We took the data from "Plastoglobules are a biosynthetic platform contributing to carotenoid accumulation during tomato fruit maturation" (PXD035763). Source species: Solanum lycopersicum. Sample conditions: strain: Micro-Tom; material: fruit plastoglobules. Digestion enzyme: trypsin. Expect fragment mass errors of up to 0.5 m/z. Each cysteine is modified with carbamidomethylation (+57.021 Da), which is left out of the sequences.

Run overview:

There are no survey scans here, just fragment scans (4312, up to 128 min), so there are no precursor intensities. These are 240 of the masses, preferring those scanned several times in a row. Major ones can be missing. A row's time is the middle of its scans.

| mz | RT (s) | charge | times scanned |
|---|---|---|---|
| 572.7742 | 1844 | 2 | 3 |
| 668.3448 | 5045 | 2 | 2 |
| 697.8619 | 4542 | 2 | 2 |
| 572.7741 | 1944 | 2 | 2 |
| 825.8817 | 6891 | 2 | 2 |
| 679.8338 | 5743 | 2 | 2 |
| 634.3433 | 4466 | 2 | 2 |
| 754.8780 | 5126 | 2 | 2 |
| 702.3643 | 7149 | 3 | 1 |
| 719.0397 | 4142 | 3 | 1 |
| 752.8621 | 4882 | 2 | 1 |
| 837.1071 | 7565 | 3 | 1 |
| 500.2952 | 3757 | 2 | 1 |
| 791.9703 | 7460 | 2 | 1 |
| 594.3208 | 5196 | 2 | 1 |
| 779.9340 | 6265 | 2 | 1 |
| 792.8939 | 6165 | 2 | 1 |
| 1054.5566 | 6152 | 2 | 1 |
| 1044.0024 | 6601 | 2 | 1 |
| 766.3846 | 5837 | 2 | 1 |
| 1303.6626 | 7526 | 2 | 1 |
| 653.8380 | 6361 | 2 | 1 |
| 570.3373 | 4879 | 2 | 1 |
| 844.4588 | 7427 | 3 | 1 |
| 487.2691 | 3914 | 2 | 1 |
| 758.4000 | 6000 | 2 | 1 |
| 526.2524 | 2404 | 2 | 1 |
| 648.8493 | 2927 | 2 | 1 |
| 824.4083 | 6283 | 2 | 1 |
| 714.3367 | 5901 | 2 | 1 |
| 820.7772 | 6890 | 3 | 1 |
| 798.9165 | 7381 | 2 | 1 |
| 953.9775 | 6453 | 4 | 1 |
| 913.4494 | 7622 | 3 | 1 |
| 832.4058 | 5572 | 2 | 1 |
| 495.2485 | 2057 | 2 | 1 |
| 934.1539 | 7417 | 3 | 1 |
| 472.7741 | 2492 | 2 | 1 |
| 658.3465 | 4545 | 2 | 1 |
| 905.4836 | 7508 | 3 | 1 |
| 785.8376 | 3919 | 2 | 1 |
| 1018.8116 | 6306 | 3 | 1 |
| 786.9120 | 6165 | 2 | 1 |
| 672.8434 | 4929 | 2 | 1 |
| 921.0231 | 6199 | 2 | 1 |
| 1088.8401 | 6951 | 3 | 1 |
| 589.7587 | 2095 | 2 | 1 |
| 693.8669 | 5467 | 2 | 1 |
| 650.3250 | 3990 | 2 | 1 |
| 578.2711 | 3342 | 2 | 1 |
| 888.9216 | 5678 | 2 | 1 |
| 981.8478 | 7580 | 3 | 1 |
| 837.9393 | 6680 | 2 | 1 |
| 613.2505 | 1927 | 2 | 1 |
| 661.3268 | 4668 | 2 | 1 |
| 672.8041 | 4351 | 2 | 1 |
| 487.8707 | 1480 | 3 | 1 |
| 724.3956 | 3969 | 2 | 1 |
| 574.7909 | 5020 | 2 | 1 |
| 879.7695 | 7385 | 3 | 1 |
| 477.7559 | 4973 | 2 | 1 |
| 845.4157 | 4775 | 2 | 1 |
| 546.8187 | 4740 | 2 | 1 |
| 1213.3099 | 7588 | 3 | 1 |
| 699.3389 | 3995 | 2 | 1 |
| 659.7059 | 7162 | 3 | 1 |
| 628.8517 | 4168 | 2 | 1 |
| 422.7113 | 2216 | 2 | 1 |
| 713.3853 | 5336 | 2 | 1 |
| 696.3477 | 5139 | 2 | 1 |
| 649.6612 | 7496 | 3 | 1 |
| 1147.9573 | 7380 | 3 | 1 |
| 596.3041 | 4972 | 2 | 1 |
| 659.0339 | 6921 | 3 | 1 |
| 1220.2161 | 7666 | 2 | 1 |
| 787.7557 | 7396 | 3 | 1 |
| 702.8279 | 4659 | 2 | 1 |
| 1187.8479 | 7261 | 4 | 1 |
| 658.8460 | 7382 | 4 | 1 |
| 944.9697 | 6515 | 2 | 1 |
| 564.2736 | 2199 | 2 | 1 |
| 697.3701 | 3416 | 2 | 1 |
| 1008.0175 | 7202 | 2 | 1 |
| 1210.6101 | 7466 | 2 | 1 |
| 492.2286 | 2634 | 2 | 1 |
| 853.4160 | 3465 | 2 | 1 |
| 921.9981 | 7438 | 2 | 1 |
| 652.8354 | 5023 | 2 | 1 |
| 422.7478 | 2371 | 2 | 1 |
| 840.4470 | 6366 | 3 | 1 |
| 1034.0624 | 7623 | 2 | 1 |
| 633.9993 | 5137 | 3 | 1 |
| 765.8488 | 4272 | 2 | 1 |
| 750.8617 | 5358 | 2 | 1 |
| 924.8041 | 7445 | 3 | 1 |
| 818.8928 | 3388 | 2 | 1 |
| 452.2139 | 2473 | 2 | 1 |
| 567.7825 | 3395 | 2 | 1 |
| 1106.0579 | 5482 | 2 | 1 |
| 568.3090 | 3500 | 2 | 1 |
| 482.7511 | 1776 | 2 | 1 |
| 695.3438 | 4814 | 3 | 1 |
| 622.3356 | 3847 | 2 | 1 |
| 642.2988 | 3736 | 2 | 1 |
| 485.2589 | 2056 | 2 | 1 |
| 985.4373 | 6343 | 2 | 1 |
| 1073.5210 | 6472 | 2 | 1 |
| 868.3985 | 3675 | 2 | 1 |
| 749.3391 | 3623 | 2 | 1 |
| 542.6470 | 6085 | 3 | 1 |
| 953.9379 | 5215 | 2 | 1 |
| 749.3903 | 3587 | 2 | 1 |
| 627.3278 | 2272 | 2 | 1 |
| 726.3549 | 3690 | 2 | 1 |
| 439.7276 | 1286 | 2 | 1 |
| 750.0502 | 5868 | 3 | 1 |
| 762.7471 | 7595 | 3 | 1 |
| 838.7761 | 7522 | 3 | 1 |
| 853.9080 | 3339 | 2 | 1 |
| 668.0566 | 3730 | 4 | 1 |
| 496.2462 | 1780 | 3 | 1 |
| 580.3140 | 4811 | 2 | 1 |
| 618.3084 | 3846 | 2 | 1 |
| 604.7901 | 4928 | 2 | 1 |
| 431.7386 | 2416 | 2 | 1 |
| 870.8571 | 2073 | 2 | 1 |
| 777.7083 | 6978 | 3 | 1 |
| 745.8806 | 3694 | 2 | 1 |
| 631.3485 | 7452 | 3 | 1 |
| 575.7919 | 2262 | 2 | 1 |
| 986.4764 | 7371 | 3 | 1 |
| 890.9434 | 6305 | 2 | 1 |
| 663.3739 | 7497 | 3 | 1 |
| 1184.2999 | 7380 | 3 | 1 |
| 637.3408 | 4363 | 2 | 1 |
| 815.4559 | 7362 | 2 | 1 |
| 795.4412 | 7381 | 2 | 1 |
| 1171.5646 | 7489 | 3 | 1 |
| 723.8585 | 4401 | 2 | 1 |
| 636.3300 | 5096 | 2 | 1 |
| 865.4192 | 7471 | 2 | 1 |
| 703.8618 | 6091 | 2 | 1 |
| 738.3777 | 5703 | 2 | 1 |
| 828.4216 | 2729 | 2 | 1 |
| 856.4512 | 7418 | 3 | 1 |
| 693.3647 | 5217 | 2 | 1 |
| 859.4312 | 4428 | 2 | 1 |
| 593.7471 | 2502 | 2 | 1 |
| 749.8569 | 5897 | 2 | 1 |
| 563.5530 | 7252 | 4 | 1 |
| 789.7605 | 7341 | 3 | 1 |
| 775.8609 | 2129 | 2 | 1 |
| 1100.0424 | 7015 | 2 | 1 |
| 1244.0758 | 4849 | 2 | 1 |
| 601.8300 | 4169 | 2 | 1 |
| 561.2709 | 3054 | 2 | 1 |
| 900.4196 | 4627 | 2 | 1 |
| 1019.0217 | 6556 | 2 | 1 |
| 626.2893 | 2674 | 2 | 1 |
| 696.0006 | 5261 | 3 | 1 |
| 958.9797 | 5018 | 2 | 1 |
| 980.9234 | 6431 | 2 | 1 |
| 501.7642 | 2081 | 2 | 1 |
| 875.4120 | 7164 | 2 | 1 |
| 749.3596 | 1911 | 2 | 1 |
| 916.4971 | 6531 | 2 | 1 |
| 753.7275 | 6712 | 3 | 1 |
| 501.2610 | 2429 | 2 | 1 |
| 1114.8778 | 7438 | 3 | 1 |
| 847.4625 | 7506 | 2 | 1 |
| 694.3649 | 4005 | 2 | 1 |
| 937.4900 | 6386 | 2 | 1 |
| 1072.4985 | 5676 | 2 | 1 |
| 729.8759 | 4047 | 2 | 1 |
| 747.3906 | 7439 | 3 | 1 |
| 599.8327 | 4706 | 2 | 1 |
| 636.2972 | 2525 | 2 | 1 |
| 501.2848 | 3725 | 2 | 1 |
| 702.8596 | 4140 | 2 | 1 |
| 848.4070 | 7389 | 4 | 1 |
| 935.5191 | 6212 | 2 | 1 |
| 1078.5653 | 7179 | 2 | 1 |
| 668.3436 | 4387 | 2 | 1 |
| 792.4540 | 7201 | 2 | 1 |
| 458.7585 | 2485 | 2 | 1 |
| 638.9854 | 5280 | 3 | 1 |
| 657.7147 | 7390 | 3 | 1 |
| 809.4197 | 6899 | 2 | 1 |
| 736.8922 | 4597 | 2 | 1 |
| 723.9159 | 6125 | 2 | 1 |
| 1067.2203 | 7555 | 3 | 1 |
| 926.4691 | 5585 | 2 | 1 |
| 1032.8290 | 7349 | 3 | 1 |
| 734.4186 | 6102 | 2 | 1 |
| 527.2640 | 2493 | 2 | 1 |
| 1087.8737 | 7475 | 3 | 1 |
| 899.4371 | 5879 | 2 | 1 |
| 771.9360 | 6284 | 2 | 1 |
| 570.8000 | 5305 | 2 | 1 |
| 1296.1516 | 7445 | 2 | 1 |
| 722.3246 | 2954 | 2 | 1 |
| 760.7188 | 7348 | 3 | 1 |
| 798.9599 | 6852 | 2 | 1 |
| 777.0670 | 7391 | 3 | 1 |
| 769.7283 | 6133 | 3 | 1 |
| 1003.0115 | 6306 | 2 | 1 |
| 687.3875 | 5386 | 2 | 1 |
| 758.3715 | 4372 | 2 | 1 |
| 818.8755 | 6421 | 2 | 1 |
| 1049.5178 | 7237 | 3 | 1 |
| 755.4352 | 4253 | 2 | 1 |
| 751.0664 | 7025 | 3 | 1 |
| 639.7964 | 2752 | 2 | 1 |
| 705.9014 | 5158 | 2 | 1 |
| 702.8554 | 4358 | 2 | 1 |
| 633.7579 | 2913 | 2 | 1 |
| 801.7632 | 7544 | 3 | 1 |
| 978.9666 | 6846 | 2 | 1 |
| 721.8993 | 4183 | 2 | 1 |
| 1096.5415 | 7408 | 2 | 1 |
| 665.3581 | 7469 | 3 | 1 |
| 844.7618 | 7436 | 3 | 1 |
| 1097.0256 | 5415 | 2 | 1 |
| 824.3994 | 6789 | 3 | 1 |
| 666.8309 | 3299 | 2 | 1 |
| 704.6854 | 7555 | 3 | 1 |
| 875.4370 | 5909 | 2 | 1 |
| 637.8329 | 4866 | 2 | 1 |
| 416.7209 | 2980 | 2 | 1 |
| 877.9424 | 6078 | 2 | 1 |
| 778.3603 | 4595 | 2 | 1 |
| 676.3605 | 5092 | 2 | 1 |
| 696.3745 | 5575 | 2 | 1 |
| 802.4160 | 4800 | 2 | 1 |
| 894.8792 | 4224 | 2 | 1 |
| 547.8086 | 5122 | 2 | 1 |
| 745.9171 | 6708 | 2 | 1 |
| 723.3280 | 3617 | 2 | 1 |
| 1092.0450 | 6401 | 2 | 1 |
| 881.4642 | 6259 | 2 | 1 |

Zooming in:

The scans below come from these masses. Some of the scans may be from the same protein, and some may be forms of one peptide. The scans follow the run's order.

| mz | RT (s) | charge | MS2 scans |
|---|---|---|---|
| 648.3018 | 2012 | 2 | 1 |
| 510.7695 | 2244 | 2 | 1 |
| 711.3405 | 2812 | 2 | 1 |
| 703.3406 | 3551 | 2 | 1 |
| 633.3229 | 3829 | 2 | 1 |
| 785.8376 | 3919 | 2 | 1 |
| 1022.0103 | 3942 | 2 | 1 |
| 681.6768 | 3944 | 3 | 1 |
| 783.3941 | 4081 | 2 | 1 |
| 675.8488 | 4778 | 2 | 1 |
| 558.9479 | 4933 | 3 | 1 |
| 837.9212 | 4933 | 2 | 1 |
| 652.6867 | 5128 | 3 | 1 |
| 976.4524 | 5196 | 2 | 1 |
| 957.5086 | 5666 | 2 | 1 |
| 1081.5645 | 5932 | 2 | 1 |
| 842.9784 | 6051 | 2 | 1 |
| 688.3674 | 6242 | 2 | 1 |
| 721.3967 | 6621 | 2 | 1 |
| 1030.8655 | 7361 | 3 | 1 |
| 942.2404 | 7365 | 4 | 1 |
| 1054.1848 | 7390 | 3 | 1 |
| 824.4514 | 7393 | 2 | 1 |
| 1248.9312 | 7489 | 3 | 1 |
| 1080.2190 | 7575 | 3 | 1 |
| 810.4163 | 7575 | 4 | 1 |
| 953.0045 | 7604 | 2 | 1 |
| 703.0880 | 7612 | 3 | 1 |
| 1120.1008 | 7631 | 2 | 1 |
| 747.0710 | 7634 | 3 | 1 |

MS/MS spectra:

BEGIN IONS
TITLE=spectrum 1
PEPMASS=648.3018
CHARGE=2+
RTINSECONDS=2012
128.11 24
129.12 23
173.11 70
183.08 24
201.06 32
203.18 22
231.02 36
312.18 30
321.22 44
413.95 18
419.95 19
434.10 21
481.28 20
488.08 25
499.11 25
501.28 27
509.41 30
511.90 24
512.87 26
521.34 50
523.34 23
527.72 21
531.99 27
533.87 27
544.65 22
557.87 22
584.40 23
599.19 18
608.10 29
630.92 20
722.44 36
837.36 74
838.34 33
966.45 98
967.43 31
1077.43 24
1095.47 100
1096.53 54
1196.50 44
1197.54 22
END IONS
Interpretation: VTEEDNSSLSSK
Confidence: 99%
Other possibilities: none
Peak assignments:
mz,ion
1095.47,y10
966.45,y9
837.36,y8
173.11,a2
1096.53,y10 isotope
521.34,y5
1196.50,y11
321.22,y3
722.44,y7
838.34,y8 isotope
201.06,b2
967.43,y9 isotope
312.18,b3-H2O
183.08,b2-H2O
1077.43,y10-H2O
1197.54,y11 isotope
434.10,y4

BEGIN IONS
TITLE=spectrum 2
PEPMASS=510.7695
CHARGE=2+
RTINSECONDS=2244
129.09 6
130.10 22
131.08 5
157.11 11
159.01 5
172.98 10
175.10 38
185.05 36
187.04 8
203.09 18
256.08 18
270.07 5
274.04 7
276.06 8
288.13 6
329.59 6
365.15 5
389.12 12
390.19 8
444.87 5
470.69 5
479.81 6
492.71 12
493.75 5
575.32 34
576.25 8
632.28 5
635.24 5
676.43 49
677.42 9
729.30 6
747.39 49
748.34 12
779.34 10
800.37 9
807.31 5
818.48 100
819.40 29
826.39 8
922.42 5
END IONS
Interpretation: TTAATGEITR
Confidence: 99%
Other possibilities: none
Peak assignments:
mz,ion
818.48,y8
747.39,y7
676.43,y6
175.10,y1 or a2
185.05,b2-H2O
575.32,y5
819.40,y8 isotope
256.08,b3-H2O
203.09,b2
748.34,y7 isotope
389.12,y3
157.11,y1-H2O
677.42,y6 isotope
800.37,y8-H2O
576.25,y5 isotope
276.06,y2
274.04,b3
288.13,y5++
729.30,y7-H2O
632.28,b7

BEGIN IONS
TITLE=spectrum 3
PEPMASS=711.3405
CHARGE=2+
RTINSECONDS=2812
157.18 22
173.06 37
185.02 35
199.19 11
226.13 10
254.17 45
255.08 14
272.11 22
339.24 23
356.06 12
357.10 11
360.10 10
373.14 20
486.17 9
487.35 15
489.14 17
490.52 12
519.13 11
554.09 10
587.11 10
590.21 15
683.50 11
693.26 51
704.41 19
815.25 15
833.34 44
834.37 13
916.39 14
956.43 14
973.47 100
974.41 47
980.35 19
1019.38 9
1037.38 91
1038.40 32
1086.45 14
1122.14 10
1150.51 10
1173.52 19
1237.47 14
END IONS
Interpretation: LASIGM(+15.99)ENTEANR
Confidence: 99%
Other possibilities: none
Peak assignments:
mz,ion
1037.38,y9
254.17,b3-H2O
833.34,y7
185.02,b2
1038.40,y9 isotope
157.18,a2 or y1-H2O
272.11,b3
980.35,y8
704.41,y6
489.14,y4
590.21,y5
815.25,b8-NH3 or y7-H2O
1237.47,y11
916.39,b9-NH3
834.37,y7 isotope
519.13,y9++
360.10,y3
1150.51,y10
1019.38,y9-H2O

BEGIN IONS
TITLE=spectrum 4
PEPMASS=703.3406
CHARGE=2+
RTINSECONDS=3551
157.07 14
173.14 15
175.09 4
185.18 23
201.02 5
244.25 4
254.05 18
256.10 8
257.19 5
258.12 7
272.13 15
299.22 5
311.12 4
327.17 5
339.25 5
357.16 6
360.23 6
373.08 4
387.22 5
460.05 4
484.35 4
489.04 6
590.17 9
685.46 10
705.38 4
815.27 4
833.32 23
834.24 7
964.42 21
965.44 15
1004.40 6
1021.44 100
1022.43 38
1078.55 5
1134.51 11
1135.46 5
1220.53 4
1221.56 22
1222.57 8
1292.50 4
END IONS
Compared with scan 3, the neutral mass is about 16.00 Da lighter. Recurring here: that scan's b2, b3, y3, y5 and y7. Shifted by that mass: that scan's y8 to 964.42, y9 to 1021.44, y10 to 1134.51, y11 to 1221.56.
Interpretation: LASIGMENTEANR
Confidence: 99%
Other possibilities: none
Peak assignments:
mz,ion
1021.44,y9
1022.43,y9 isotope
833.32,y7
185.18,b2
1221.56,y11
964.42,y8
254.05,b3-H2O
965.44,y8 isotope
272.13,b3
157.07,y1-H2O or a2
1134.51,y10
590.17,y5
1222.57,y11 isotope
834.24,y7 isotope
360.23,y3
1004.40,y9-NH3
357.16,a4
1135.46,y10 isotope
1292.50,y12
244.25,a3
815.27,y7-H2O
175.09,y1

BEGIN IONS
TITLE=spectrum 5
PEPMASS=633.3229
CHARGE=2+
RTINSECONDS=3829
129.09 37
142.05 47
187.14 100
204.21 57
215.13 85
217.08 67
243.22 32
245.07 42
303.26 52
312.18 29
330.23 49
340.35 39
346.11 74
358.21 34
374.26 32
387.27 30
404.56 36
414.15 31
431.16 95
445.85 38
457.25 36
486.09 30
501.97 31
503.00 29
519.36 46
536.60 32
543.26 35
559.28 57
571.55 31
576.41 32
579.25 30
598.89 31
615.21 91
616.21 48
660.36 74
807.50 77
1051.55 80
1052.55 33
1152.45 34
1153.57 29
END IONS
Interpretation: ITDEFTGAGAVGK
Confidence: 99%
Other possibilities: none
Peak assignments:
mz,ion
187.14,a2
431.16,y5
215.13,b2
1051.55,y11
807.50,y9
660.36,y8
204.21,y2
559.28,y7
303.26,y3
330.23,b3
129.09,y1-H2O
1152.45,y12
1052.55,y11 isotope
374.26,y4
1153.57,y12 isotope
312.18,b3-H2O

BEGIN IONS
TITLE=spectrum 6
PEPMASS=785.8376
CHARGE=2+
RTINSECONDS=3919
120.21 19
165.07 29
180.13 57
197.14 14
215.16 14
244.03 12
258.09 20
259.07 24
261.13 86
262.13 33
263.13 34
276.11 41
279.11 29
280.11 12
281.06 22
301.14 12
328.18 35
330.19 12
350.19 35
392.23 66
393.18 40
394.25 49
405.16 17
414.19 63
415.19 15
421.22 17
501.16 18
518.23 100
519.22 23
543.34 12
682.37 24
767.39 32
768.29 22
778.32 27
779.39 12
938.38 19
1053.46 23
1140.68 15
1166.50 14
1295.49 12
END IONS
Interpretation: FQEIDCPYPCNK
Confidence: 99%
Other possibilities: none
Peak assignments:
mz,ion
518.23,y4 or b4
261.13,y2
276.11,b2
778.32,y6
259.07,b2-NH3
1053.46,b8 or y8
258.09,b2-H2O
938.38,y7
501.16,y4-NH3 or b4-NH3
405.16,b3
421.22,y3
1166.50,y9
244.03,y2-NH3
1295.49,y10
779.39,y6 isotope

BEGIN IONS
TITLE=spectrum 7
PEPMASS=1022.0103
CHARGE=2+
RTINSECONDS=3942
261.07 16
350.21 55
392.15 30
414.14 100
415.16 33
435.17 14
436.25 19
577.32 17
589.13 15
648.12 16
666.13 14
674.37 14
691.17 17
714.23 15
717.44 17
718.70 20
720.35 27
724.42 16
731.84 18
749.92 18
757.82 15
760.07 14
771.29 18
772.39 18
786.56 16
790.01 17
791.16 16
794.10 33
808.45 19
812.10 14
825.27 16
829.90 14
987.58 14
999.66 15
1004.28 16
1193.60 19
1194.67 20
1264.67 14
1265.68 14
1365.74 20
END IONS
Interpretation: AYEAATATASSDLAPTHPIR
Confidence: 90%
Other possibilities: none
Peak assignments:
mz,ion
720.35,y6
1365.74,y13
1193.60,y11
589.13,b6-H2O
435.17,b4
1264.67,y12
1265.68,y12 isotope
829.90,b17++

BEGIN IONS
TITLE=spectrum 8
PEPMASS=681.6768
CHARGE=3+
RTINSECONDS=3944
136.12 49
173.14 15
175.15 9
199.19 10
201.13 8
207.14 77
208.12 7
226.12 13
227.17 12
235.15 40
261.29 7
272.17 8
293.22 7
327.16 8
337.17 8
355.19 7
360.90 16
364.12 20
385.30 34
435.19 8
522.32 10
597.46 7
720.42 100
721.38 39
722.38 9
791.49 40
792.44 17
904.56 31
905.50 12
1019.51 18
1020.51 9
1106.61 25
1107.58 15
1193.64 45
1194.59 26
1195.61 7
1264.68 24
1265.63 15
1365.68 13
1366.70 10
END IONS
The same neutral mass as scan 7, at another charge and at about the same time. The peaks in common include that scan's b4, y6, y11, y12 and y13.
Interpretation: AYEAATATASSDLAPTHPIR
Confidence: 99%
Other possibilities: none
Peak assignments:
mz,ion
720.42,y6
207.14,a2
136.12,immonium Y
1193.64,y11
235.15,b2
791.49,y7
721.38,y6 isotope
385.30,y3
904.56,y8
1194.59,y11 isotope
1106.61,y10
1264.68,y12
364.12,b3
1019.51,y9
792.44,y7 isotope
360.90,y6++
1265.63,y12 isotope
1107.58,y10 isotope
1365.68,y13
905.50,y8 isotope
1366.70,y13 isotope
522.32,y4
1020.51,y9 isotope
175.15,y1
435.19,b4
597.46,y11++

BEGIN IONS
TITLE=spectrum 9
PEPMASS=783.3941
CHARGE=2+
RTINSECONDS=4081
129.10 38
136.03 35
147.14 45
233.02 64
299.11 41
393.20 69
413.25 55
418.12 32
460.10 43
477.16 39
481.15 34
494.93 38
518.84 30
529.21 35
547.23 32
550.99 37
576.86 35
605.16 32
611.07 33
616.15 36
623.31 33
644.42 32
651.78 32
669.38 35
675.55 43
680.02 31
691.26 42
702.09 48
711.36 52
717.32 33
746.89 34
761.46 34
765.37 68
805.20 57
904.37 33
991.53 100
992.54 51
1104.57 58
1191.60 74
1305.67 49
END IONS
Interpretation: YPNSLSVNSDTLQK
Confidence: 99%
Other possibilities: none
Peak assignments:
mz,ion
991.53,y9
1191.60,y11
233.02,a2
1104.57,y10
805.20,y7
992.54,y9 isotope
1305.67,y12
702.09,y13++
147.14,y1
691.26,y6
129.10,y1-H2O
761.46,b7
904.37,y8
547.23,a5

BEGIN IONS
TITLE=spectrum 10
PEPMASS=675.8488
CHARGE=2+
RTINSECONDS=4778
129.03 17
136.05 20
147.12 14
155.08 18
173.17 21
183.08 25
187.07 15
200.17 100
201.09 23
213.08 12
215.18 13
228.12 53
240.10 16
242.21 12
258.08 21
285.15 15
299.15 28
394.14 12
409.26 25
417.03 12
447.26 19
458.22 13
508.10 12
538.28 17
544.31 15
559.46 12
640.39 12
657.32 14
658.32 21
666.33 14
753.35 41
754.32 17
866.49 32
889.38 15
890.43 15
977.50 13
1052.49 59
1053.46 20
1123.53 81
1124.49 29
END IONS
Interpretation: NLAGEISQEYVK
Confidence: 99%
Other possibilities: none
Peak assignments:
mz,ion
200.17,a2
1123.53,y10
1052.49,y9
228.12,b2
753.35,y6
866.49,y7
1124.49,y10 isotope
299.15,b3
409.26,y3
136.05,immonium Y
1053.46,y9 isotope
129.03,y1-H2O
538.28,y4
754.32,y6 isotope
657.32,a7
666.33,y5
147.12,y1
977.50,y8-H2O

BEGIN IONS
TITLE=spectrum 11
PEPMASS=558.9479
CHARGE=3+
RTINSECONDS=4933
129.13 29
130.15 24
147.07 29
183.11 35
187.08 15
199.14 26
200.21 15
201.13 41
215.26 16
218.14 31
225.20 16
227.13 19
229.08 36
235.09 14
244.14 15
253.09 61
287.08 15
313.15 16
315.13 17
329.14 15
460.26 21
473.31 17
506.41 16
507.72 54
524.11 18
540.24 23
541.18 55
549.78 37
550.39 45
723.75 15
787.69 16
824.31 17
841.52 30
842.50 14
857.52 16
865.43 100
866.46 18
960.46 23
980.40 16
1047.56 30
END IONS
Interpretation: LDAGASLSHSFELEAK
Confidence: 90%
Other possibilities: none
Peak assignments:
mz,ion
201.13,a2
229.08,b2
218.14,y2
1047.56,y9
129.13,y1-H2O
147.07,y1
960.46,y8
460.26,y4
524.11,y9++
723.75,y14++
329.14,y3-H2O or a4

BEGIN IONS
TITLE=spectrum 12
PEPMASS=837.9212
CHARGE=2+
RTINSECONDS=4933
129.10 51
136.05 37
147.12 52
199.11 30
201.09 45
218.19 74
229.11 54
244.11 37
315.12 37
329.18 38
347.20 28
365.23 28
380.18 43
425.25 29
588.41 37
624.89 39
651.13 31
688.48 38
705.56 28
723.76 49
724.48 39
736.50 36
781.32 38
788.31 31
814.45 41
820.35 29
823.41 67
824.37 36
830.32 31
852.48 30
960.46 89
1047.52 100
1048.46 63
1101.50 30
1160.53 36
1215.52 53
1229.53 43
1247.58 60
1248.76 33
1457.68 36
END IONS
The same neutral mass as scan 11, at another charge and at about the same time. Recurring here: scan 11's b2, y1, y2, y8 and y9.
Interpretation: LDAGASLSHSFELEAK
Confidence: 99%
Other possibilities: none
Peak assignments:
mz,ion
1047.52,y9
960.46,y8
218.19,y2
823.41,y7
1048.46,y9 isotope
1247.58,y11
229.11,b2
1215.52,b12
147.12,y1
129.10,y1-H2O
201.09,a2
781.32,y15++
329.18,a4 or y3-H2O
688.48,y13++
824.37,y7 isotope
1160.53,y10
736.50,y6
1457.68,b14
1248.76,y11 isotope
852.48,b9
347.20,y3

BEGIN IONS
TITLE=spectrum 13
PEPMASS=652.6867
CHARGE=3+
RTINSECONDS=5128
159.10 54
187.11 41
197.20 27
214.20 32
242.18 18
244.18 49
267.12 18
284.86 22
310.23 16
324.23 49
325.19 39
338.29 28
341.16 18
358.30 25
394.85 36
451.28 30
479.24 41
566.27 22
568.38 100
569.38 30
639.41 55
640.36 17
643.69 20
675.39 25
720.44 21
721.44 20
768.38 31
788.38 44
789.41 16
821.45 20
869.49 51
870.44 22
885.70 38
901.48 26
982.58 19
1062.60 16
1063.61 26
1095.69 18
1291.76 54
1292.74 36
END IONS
Interpretation: VSPDEHPVLLTEAPLNPK
Confidence: 99%
Other possibilities: none
Peak assignments:
mz,ion
568.38,y5
639.41,y6
1291.76,y12
159.10,a2
869.49,y8
244.18,y2
187.11,b2
885.70,y16++
1292.74,y12 isotope
768.38,y7
569.38,y5 isotope
358.30,y3
284.86,y5++
870.44,y8 isotope
982.58,y9
341.16,y3-NH3
267.12,b3-NH3
1095.69,y10
640.36,y6 isotope

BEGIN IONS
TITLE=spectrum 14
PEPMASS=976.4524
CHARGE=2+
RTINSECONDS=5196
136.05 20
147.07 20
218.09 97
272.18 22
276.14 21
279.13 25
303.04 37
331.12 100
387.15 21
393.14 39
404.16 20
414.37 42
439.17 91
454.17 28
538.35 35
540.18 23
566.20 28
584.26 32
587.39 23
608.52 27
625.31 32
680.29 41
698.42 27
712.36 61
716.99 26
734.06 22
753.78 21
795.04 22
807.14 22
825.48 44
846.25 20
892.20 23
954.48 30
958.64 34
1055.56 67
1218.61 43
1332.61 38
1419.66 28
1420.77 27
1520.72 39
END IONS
Interpretation: CGLTTSNYTELSSVYEK
Confidence: 99%
Other possibilities: none
Peak assignments:
mz,ion
331.12,b3
218.09,b2
439.17,y3
1055.56,y9
712.36,y6
825.48,y7
1218.61,y10
1520.72,y13
1332.61,y11
303.04,a3
538.35,y4
625.31,y5
954.48,y8
1419.66,y12
1420.77,y12 isotope
276.14,y2
136.05,immonium Y
147.07,y1
404.16,a4

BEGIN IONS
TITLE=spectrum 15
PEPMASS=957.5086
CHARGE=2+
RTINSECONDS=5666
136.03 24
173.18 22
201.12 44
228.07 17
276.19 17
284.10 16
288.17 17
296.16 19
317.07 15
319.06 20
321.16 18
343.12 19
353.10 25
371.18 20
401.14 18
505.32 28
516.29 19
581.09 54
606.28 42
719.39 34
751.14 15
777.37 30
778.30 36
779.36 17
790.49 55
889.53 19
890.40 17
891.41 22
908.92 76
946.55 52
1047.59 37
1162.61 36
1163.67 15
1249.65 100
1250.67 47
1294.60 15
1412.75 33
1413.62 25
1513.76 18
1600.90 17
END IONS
Interpretation: LSISTYSDTGVALTSTAVK
Confidence: 99%
Other possibilities: none
Peak assignments:
mz,ion
1249.65,y13
790.49,y8
946.55,y10
1250.67,y13 isotope
201.12,b2
606.28,y6
1047.59,y11
1162.61,y12
719.39,y7
1412.75,y14
505.32,y5
1413.62,y14 isotope
136.03,immonium Y
173.18,a2
889.53,y9
296.16,b3-H2O
401.14,b4
1513.76,y15
228.07,y2-H2O
1600.90,y16
317.07,y3
1163.67,y12 isotope

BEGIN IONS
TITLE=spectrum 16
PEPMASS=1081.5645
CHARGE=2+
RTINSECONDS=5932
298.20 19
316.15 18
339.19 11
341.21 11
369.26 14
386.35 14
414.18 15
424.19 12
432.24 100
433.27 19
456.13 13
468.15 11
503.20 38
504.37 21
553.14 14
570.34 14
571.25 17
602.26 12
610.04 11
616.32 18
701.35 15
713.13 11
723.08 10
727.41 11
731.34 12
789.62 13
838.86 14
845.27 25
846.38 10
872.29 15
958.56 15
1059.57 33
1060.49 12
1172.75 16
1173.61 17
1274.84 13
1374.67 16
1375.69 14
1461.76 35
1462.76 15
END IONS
Interpretation: VDTASNISTTLTLNDIAPSTK
Confidence: 99%
Other possibilities: none
Peak assignments:
mz,ion
432.24,y4
503.20,y5
1461.76,y14
1059.57,y10
845.27,y16++ or y8
298.20,b3-H2O
433.27,y4 isotope
316.15,b3
616.32,y6
571.25,b6-NH3
1172.75,y11
1374.67,y13
958.56,y9
701.35,b7
872.29,b9-NH3
414.18,y4-H2O
1462.76,y14 isotope
1375.69,y13 isotope
570.34,b6-H2O
369.26,b4-H2O
456.13,b5-H2O
1060.49,y10 isotope
731.34,y7

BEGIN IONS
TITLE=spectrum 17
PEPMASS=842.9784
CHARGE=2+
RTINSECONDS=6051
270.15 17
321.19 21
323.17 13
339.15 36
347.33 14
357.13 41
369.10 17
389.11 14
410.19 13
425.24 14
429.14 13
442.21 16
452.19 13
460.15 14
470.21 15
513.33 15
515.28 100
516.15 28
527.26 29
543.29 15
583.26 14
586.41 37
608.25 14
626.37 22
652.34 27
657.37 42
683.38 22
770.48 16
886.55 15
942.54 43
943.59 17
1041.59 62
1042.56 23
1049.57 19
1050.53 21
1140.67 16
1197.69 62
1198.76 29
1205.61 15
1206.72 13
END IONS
Interpretation: EGTSIGVVTAIAAPASIK
Confidence: 99%
Other possibilities: none
Peak assignments:
mz,ion
515.28,y5
1041.59,y11
1197.69,y13
942.54,y10
657.37,y7
357.13,b4-H2O
586.41,y6
527.26,b6-H2O
1198.76,y13 isotope
516.15,y5 isotope
1042.56,y11 isotope
626.37,b7-H2O
270.15,b3-H2O
943.59,y10 isotope
770.48,y8
1140.67,y12
470.21,b5-H2O
460.15,a5
347.33,y3

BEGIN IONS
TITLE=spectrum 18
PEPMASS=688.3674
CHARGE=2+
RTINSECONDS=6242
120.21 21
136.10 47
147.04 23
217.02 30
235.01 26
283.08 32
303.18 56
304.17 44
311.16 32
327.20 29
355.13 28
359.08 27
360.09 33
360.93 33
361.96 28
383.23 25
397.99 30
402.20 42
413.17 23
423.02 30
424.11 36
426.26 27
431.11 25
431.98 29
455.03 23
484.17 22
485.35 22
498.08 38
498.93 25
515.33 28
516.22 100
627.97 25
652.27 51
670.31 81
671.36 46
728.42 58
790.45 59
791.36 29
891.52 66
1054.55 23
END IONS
Interpretation: SSFYYVNLVGVK
Confidence: 99%
Other possibilities: none
Peak assignments:
mz,ion
891.52,y8
728.42,y7
303.18,y3
136.10,immonium Y
402.20,y4
515.33,y5
1054.55,y9
147.04,y1 or a2
485.35,b4
120.21,immonium F

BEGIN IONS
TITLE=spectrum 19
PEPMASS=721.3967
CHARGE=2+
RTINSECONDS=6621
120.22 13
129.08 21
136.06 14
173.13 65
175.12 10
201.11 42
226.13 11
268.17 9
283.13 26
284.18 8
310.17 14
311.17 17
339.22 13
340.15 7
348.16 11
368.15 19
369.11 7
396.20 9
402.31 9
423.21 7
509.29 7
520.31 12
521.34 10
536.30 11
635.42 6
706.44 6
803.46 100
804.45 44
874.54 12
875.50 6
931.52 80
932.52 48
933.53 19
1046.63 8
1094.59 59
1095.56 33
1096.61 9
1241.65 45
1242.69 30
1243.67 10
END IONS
Interpretation: TVFYGAPAVITFR
Confidence: 99%
Other possibilities: none
Peak assignments:
mz,ion
803.46,y7
931.52,y9
173.13,a2
1094.59,y10
932.52,y9 isotope
1241.65,y11
804.45,y7 isotope
201.11,b2
1095.56,y10 isotope
1242.69,y11 isotope
136.06,immonium Y
120.22,immonium F
874.54,y8
536.30,y4
348.16,b3
175.12,y1
402.31,y7++
423.21,y3
875.50,y8 isotope
635.42,y5
706.44,y6

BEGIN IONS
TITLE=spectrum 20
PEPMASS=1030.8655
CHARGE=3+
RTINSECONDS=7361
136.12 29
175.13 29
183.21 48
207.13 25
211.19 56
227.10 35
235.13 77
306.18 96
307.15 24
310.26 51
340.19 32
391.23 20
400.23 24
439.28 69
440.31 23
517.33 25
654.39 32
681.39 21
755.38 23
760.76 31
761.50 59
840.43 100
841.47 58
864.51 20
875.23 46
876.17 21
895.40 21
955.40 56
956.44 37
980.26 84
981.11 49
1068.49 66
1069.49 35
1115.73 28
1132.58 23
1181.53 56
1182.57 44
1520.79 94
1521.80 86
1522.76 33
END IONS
Interpretation: YAAISQDNGLVPIVEPEILLDGEHNIDR
Confidence: 90%
Other possibilities: none
Peak assignments:
mz,ion
840.43,y7
306.18,b3
1520.79,y13
1521.80,y13 isotope
980.26,y17++
235.13,b2
1068.49,y9
841.47,y7 isotope
955.40,y8
1181.53,y10
875.23,y15++
1182.57,y10 isotope
956.44,y8 isotope
1069.49,y9 isotope
654.39,y5
136.12,immonium Y
175.13,y1
207.13,a2
517.33,y4
1132.58,b11
391.23,a4

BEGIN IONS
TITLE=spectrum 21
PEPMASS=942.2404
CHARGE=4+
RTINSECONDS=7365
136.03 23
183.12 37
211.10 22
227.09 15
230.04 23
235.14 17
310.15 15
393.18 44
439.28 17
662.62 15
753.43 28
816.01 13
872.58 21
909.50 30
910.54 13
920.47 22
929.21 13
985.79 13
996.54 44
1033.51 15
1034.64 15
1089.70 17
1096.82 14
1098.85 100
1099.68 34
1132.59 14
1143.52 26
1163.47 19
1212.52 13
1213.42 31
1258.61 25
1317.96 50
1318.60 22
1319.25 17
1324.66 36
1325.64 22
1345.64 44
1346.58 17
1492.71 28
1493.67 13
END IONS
Against scan 20, the neutral mass is about 675.36 Da heavier. Recurring here: that scan's b2 and b11. Shifted by that mass, divided by the ion's charge: scan 20's y17++ to 1317.96 (y23++ here).
Interpretation: YAAISQDNGLVPIVEPEILLDGEHNIDRTFEVAK
Confidence: 90%
Other possibilities: none
Peak assignments:
mz,ion
1098.85,y19++
1317.96,y23++
1324.66,b13-H2O
136.03,immonium Y
1325.64,b13-H2O isotope
920.47,b9
872.58,y15++
1163.47,y20++
235.14,b2
1089.70,y19-H2O++
1033.51,b10
1132.59,b11
985.79,y17++
1212.52,y21++ or b12-NH3
929.21,y16++
816.01,y14++

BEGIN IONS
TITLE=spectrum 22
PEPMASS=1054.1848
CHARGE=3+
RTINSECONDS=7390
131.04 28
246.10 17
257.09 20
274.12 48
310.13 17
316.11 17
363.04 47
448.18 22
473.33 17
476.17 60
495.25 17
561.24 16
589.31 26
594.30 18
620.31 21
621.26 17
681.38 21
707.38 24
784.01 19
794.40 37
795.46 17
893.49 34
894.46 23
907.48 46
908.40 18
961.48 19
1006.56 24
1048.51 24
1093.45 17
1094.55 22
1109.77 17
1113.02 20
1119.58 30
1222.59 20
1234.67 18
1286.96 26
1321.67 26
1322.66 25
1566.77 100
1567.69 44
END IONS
Interpretation: ICSDILSVIDEHLVPSSTTGESTVFYYK
Confidence: 90%
Other possibilities: none
Peak assignments:
mz,ion
1566.77,y14
476.17,b4
274.12,b2
907.48,y7
1567.69,y14 isotope
589.31,b5
1286.96,y23++
1048.51,precursor-H2O+++
448.18,a4
620.31,y4
257.09,b2-NH3
784.01,y14++
908.40,y7 isotope
246.10,a2
310.13,y2
473.33,y3
1093.45,y9
561.24,a5

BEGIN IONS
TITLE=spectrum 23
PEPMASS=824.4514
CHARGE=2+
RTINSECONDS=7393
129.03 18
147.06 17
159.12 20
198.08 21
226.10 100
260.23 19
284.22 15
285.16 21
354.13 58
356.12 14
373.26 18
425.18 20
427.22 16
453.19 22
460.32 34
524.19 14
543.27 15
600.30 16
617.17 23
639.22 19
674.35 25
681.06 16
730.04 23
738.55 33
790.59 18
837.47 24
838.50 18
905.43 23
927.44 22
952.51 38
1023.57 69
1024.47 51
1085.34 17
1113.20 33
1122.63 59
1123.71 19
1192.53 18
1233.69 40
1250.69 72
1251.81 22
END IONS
Interpretation: ATPQQVADYTLSLLK
Confidence: 99%
Other possibilities: none
Peak assignments:
mz,ion
1250.69,y11
1023.57,y9
1122.63,y10
1024.47,y9 isotope
1233.69,y11-NH3
952.51,y8
460.32,y4
738.55,y13++
674.35,y6
837.47,y7
1251.81,y11 isotope
1123.71,y10 isotope
260.23,y2
373.26,y3
129.03,y1-H2O
147.06,y1
681.06,y12-H2O++

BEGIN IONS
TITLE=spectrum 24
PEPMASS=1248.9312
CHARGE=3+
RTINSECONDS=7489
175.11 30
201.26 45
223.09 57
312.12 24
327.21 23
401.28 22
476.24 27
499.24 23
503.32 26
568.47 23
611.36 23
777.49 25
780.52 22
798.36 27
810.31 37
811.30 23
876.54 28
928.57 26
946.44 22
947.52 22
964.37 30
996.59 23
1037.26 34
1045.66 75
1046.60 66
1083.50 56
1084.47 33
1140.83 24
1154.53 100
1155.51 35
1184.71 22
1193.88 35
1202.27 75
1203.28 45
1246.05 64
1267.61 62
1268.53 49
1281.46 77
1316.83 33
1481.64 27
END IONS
Interpretation: SSSSSTTCLAMAASPTDPVNSVLNVIASWQQQNHR
Confidence: 90%
Other possibilities: none
Peak assignments:
mz,ion
1154.53,y9
1281.46,y23++
1045.66,y18++
1202.27,y21++
1246.05,y22++
1267.61,y10
1083.50,y8
1268.53,y10 isotope
810.31,y6
1155.51,y9 isotope
1084.47,y8 isotope
1316.83,y24++
964.37,b10-H2O
175.11,y1 or b2
798.36,b8
312.12,y2
996.59,y7
811.30,y6 isotope
499.24,y7++

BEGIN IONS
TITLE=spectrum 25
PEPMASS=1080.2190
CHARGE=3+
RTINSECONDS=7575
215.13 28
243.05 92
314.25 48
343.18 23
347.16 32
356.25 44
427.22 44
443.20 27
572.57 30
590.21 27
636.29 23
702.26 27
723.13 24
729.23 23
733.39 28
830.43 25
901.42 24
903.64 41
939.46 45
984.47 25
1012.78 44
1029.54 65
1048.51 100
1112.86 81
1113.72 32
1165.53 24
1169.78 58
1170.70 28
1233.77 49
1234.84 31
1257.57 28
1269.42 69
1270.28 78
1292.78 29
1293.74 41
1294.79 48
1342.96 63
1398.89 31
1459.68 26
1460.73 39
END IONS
Interpretation: LELAQFAELEAFAQFASDLDKATQNQLAR
Confidence: 99%
Other possibilities: none
Peak assignments:
mz,ion
1048.51,y19++ or b19++
243.05,b2
1112.86,y20++
1269.42,y23++
1029.54,y9
1342.96,y24++
1169.78,b21++
1233.77,y22++
939.46,y17++
427.22,b4
1012.78,y18++
356.25,b3
903.64,y16++
215.13,a2
1257.57,y11
702.26,b6
1459.68,y13
830.43,y7
901.42,y8
729.23,y6

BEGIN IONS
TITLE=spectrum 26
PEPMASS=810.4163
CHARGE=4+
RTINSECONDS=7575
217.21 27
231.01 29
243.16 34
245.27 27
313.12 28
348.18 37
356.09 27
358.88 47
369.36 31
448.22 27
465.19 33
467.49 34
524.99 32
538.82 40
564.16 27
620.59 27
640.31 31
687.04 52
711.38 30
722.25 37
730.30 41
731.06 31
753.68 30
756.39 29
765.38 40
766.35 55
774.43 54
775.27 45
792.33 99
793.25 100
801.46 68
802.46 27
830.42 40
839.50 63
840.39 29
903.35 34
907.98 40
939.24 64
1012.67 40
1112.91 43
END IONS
Same neutral mass as scan 25, at another charge and at about the same time. Recurring here: that scan's b2, b3, y7, y16++, y17++, y18++ and y20++.
Interpretation: LELAQFAELEAFAQFASDLDKATQNQLAR
Confidence: 90%
Other possibilities: none
Peak assignments:
mz,ion
939.24,y17++
839.50,y15++
766.35,y14++
687.04,y12++
1112.91,y20++
830.42,y7
1012.67,y18++
903.35,y16++
243.16,b2
711.38,y6-H2O
756.39,b7-NH3
356.09,b3

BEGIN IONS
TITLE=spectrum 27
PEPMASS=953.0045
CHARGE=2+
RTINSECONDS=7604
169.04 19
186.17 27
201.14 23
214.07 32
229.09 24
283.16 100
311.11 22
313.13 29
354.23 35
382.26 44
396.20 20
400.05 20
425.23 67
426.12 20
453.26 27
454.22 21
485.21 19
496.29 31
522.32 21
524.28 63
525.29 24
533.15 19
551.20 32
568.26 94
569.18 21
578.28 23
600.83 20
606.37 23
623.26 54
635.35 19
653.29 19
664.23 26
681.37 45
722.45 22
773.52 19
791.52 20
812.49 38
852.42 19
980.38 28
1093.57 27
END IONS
Interpretation: FYNVVVEELPANVADLL
Confidence: 90%
Other possibilities: none
Peak assignments:
mz,ion
283.16,a2
425.23,b3
524.28,b4
623.26,b5
812.49,y8
496.29,a4
980.38,b8
1093.57,b9
525.29,b4 isotope
606.37,b5-NH3
722.45,b6
311.11,b2
426.12,b3 isotope

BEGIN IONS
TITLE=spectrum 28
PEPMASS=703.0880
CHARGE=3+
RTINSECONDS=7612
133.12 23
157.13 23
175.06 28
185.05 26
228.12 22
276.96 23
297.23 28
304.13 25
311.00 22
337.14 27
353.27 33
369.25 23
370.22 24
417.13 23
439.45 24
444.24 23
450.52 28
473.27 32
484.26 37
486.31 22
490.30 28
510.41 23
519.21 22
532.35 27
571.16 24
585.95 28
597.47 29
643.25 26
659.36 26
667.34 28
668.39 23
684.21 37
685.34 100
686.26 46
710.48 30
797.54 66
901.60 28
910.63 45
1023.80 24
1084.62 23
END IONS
Interpretation: LNSSEQLQIALISLIPLVR
Confidence: 99%
Other possibilities: none
Peak assignments:
mz,ion
797.54,y7
910.63,y8
484.26,y4
710.48,y6
597.47,y5
175.06,y1
297.23,b3-H2O
659.36,b6
1023.80,y9
370.22,y3-NH3
1084.62,b10
157.13,y1-H2O
369.25,y3-H2O
228.12,b2

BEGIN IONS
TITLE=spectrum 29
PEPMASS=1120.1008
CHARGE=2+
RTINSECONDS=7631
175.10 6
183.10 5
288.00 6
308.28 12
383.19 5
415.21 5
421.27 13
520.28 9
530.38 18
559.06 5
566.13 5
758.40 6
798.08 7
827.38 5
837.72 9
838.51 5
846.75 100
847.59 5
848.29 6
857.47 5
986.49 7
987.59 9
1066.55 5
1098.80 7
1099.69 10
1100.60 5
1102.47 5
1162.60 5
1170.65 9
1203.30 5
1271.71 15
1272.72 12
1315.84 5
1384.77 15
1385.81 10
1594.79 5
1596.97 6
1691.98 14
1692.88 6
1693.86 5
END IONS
Interpretation: FDDGLPPILTALEVLDNQIR
Confidence: 99%
Other possibilities: none
Peak assignments:
mz,ion
846.75,y15++
530.38,y4
1271.71,y11
1384.77,y12
1691.98,y15
1272.72,y11 isotope
1099.69,y9
1385.81,y12 isotope
520.28,a5
837.72,y15-H2O++
1170.65,y10
986.49,y8
798.08,y14++
175.10,y1
758.40,y6
1100.60,y9 isotope
857.47,y7
1594.79,b15
827.38,a8

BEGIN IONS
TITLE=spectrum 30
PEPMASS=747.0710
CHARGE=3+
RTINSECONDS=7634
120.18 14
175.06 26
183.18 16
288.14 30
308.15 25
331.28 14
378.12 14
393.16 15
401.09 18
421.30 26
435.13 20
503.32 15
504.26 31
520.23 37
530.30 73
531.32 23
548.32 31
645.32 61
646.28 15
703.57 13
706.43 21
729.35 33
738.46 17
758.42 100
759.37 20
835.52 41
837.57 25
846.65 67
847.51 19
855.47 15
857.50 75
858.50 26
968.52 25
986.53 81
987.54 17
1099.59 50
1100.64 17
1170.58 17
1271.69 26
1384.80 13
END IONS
The same neutral mass as scan 29, in a different charge state and at about the same time. The peaks in common include that scan's y6, y7, y8, y9, y10, y11, y12 and y15++.
Interpretation: FDDGLPPILTALEVLDNQIR
Confidence: 99%
Other possibilities: none
Peak assignments:
mz,ion
758.42,y6
986.53,y8
857.50,y7
530.30,y4
846.65,y15++
645.32,y5 or b6
1099.59,y9
520.23,a5
548.32,b5
288.14,y2
858.50,y7 isotope
175.06,y1
1271.69,y11
837.57,y15-H2O++
968.52,b9
531.32,y4 isotope
759.37,y6 isotope
435.13,b4
987.54,y8 isotope
1170.58,y10
1100.64,y9 isotope
855.47,b8 or b16++
378.12,b3
1384.80,y12

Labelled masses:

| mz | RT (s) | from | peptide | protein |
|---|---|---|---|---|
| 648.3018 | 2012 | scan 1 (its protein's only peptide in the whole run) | VTEEDNSSLSSK | NAB domain-containing protein (A0A3Q7HUQ1) (rests on one peptide) |
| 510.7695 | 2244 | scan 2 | TTAATGEITR | a variant or close relative of Voltage-dependent anion-selective channel protein (A0A3Q7FD36) |
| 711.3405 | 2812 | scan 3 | LASIGM(+15.99)ENTEANR | FBA3 |
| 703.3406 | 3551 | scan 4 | LASIGMENTEANR | FBA3 |
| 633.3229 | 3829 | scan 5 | ITDEFTGAGAVGK | ATP synthase subunit beta (A0A3Q7GD18) |
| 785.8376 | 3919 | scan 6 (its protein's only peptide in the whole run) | FQEIDCPYPCNK | Pectin acetylesterase (A0A3Q7HJU0) (rests on one peptide) |
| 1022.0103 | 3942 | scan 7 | AYEAATATASSDLAPTHPIR | TFT7 |
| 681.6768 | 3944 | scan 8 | AYEAATATASSDLAPTHPIR | TFT7 |
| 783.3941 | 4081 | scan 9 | YPNSLSVNSDTLQK | Ureidoglycolate hydrolase (A0A3Q7I6V9) |
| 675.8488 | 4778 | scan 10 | NLAGEISQEYVK | 26S proteasome non-ATPase regulatory subunit 2 homolog (A0A3Q7I8V2) |
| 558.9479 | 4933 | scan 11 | LDAGASLSHSFELEAK | Translocon-associated protein subunit beta (A0A3Q7G0J8) |
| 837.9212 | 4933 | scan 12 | LDAGASLSHSFELEAK | Translocon-associated protein subunit beta (A0A3Q7G0J8) |
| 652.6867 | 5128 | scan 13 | VSPDEHPVLLTEAPLNPK | a variant or close relative of Actin-41 (Q96482) |
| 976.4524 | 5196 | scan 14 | CGLTTSNYTELSSVYEK | Glutathione peroxidase (A0A3Q7HK83) |
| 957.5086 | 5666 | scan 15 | LSISTYSDTGVALTSTAVK | Voltage-dependent anion-selective channel protein (A0A3Q7FD36) |
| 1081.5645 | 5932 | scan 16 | VDTASNISTTLTLNDIAPSTK | Voltage-dependent anion-selective channel protein (A0A3Q7FD36) |
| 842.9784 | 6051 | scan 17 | EGTSIGVVTAIAAPASIK | Ureidoglycolate hydrolase (A0A3Q7I6V9) |
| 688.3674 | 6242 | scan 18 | SSFYYVNLVGVK | Peptidase A1 domain-containing protein (A0A3Q7EM11) |
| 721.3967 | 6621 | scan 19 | TVFYGAPAVITFR | Translocon-associated protein subunit beta (A0A3Q7G0J8) |
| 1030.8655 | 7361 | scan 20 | YAAISQDNGLVPIVEPEILLDGEHNIDR | FBA3 |
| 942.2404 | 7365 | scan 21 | YAAISQDNGLVPIVEPEILLDGEHNIDRTFEVAK | FBA3 |
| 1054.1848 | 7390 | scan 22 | ICSDILSVIDEHLVPSSTTGESTVFYYK | TFT7 |
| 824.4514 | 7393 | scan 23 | ATPQQVADYTLSLLK | a variant or close relative of FBA3 |
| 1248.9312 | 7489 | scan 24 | SSSSSTTCLAMAASPTDPVNSVLNVIASWQQQNHR | Peptidase A1 domain-containing protein (A0A3Q7EM11) |
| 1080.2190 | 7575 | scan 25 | LELAQFAELEAFAQFASDLDKATQNQLAR | atpA |
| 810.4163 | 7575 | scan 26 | LELAQFAELEAFAQFASDLDKATQNQLAR | atpA |
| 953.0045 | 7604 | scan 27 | FYNVVVEELPANVADLL | RNA helicase (A0A3Q7HMP2) |
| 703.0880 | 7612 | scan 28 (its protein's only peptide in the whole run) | LNSSEQLQIALISLIPLVR | AIG1-type G domain-containing protein (A0A3Q7FER0) (rests on one peptide) |
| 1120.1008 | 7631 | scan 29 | FDDGLPPILTALEVLDNQIR | a variant or close relative of ATP synthase subunit beta (A0A3Q7GD18) |
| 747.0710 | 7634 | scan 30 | FDDGLPPILTALEVLDNQIR | a variant or close relative of ATP synthase subunit beta (A0A3Q7GD18) |

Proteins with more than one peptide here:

- Scans 2, 15 and 16: 3 peptides of Voltage-dependent anion-selective channel protein (LOC101260681, A0A3Q7FD36) or of its close relatives.
- Scans 3, 4, 20, 21 and 23: 4 peptides of Fructose-bisphosphate aldolase (FBA3, A0A3Q7F980) or of its close relatives.
- Scans 5, 29 and 30: 2 peptides of ATP synthase subunit beta (LOC101261919, A0A3Q7GD18) or of its close relatives.
- Scans 7, 8 and 22: 2 peptides of 14-3-3 protein 7 (TFT7, P93212). These scans cover residues 97-124 and 152-171 of its 252 residues.
- Scans 9 and 17: 2 peptides of Ureidoglycolate hydrolase (LOC101246378, A0A3Q7I6V9). These scans cover residues 65-78 and 272-289 of its 484 residues.
- Scans 11, 12 and 19: 2 peptides of Translocon-associated protein subunit beta (A0A3Q7G0J8). These scans cover residues 92-107 and 110-122 of its 211 residues.
- Scans 18 and 24: 2 peptides of Peptidase A1 domain-containing protein (A0A3Q7EM11). These scans cover residues 215-226 and 321-355 of its 373 residues.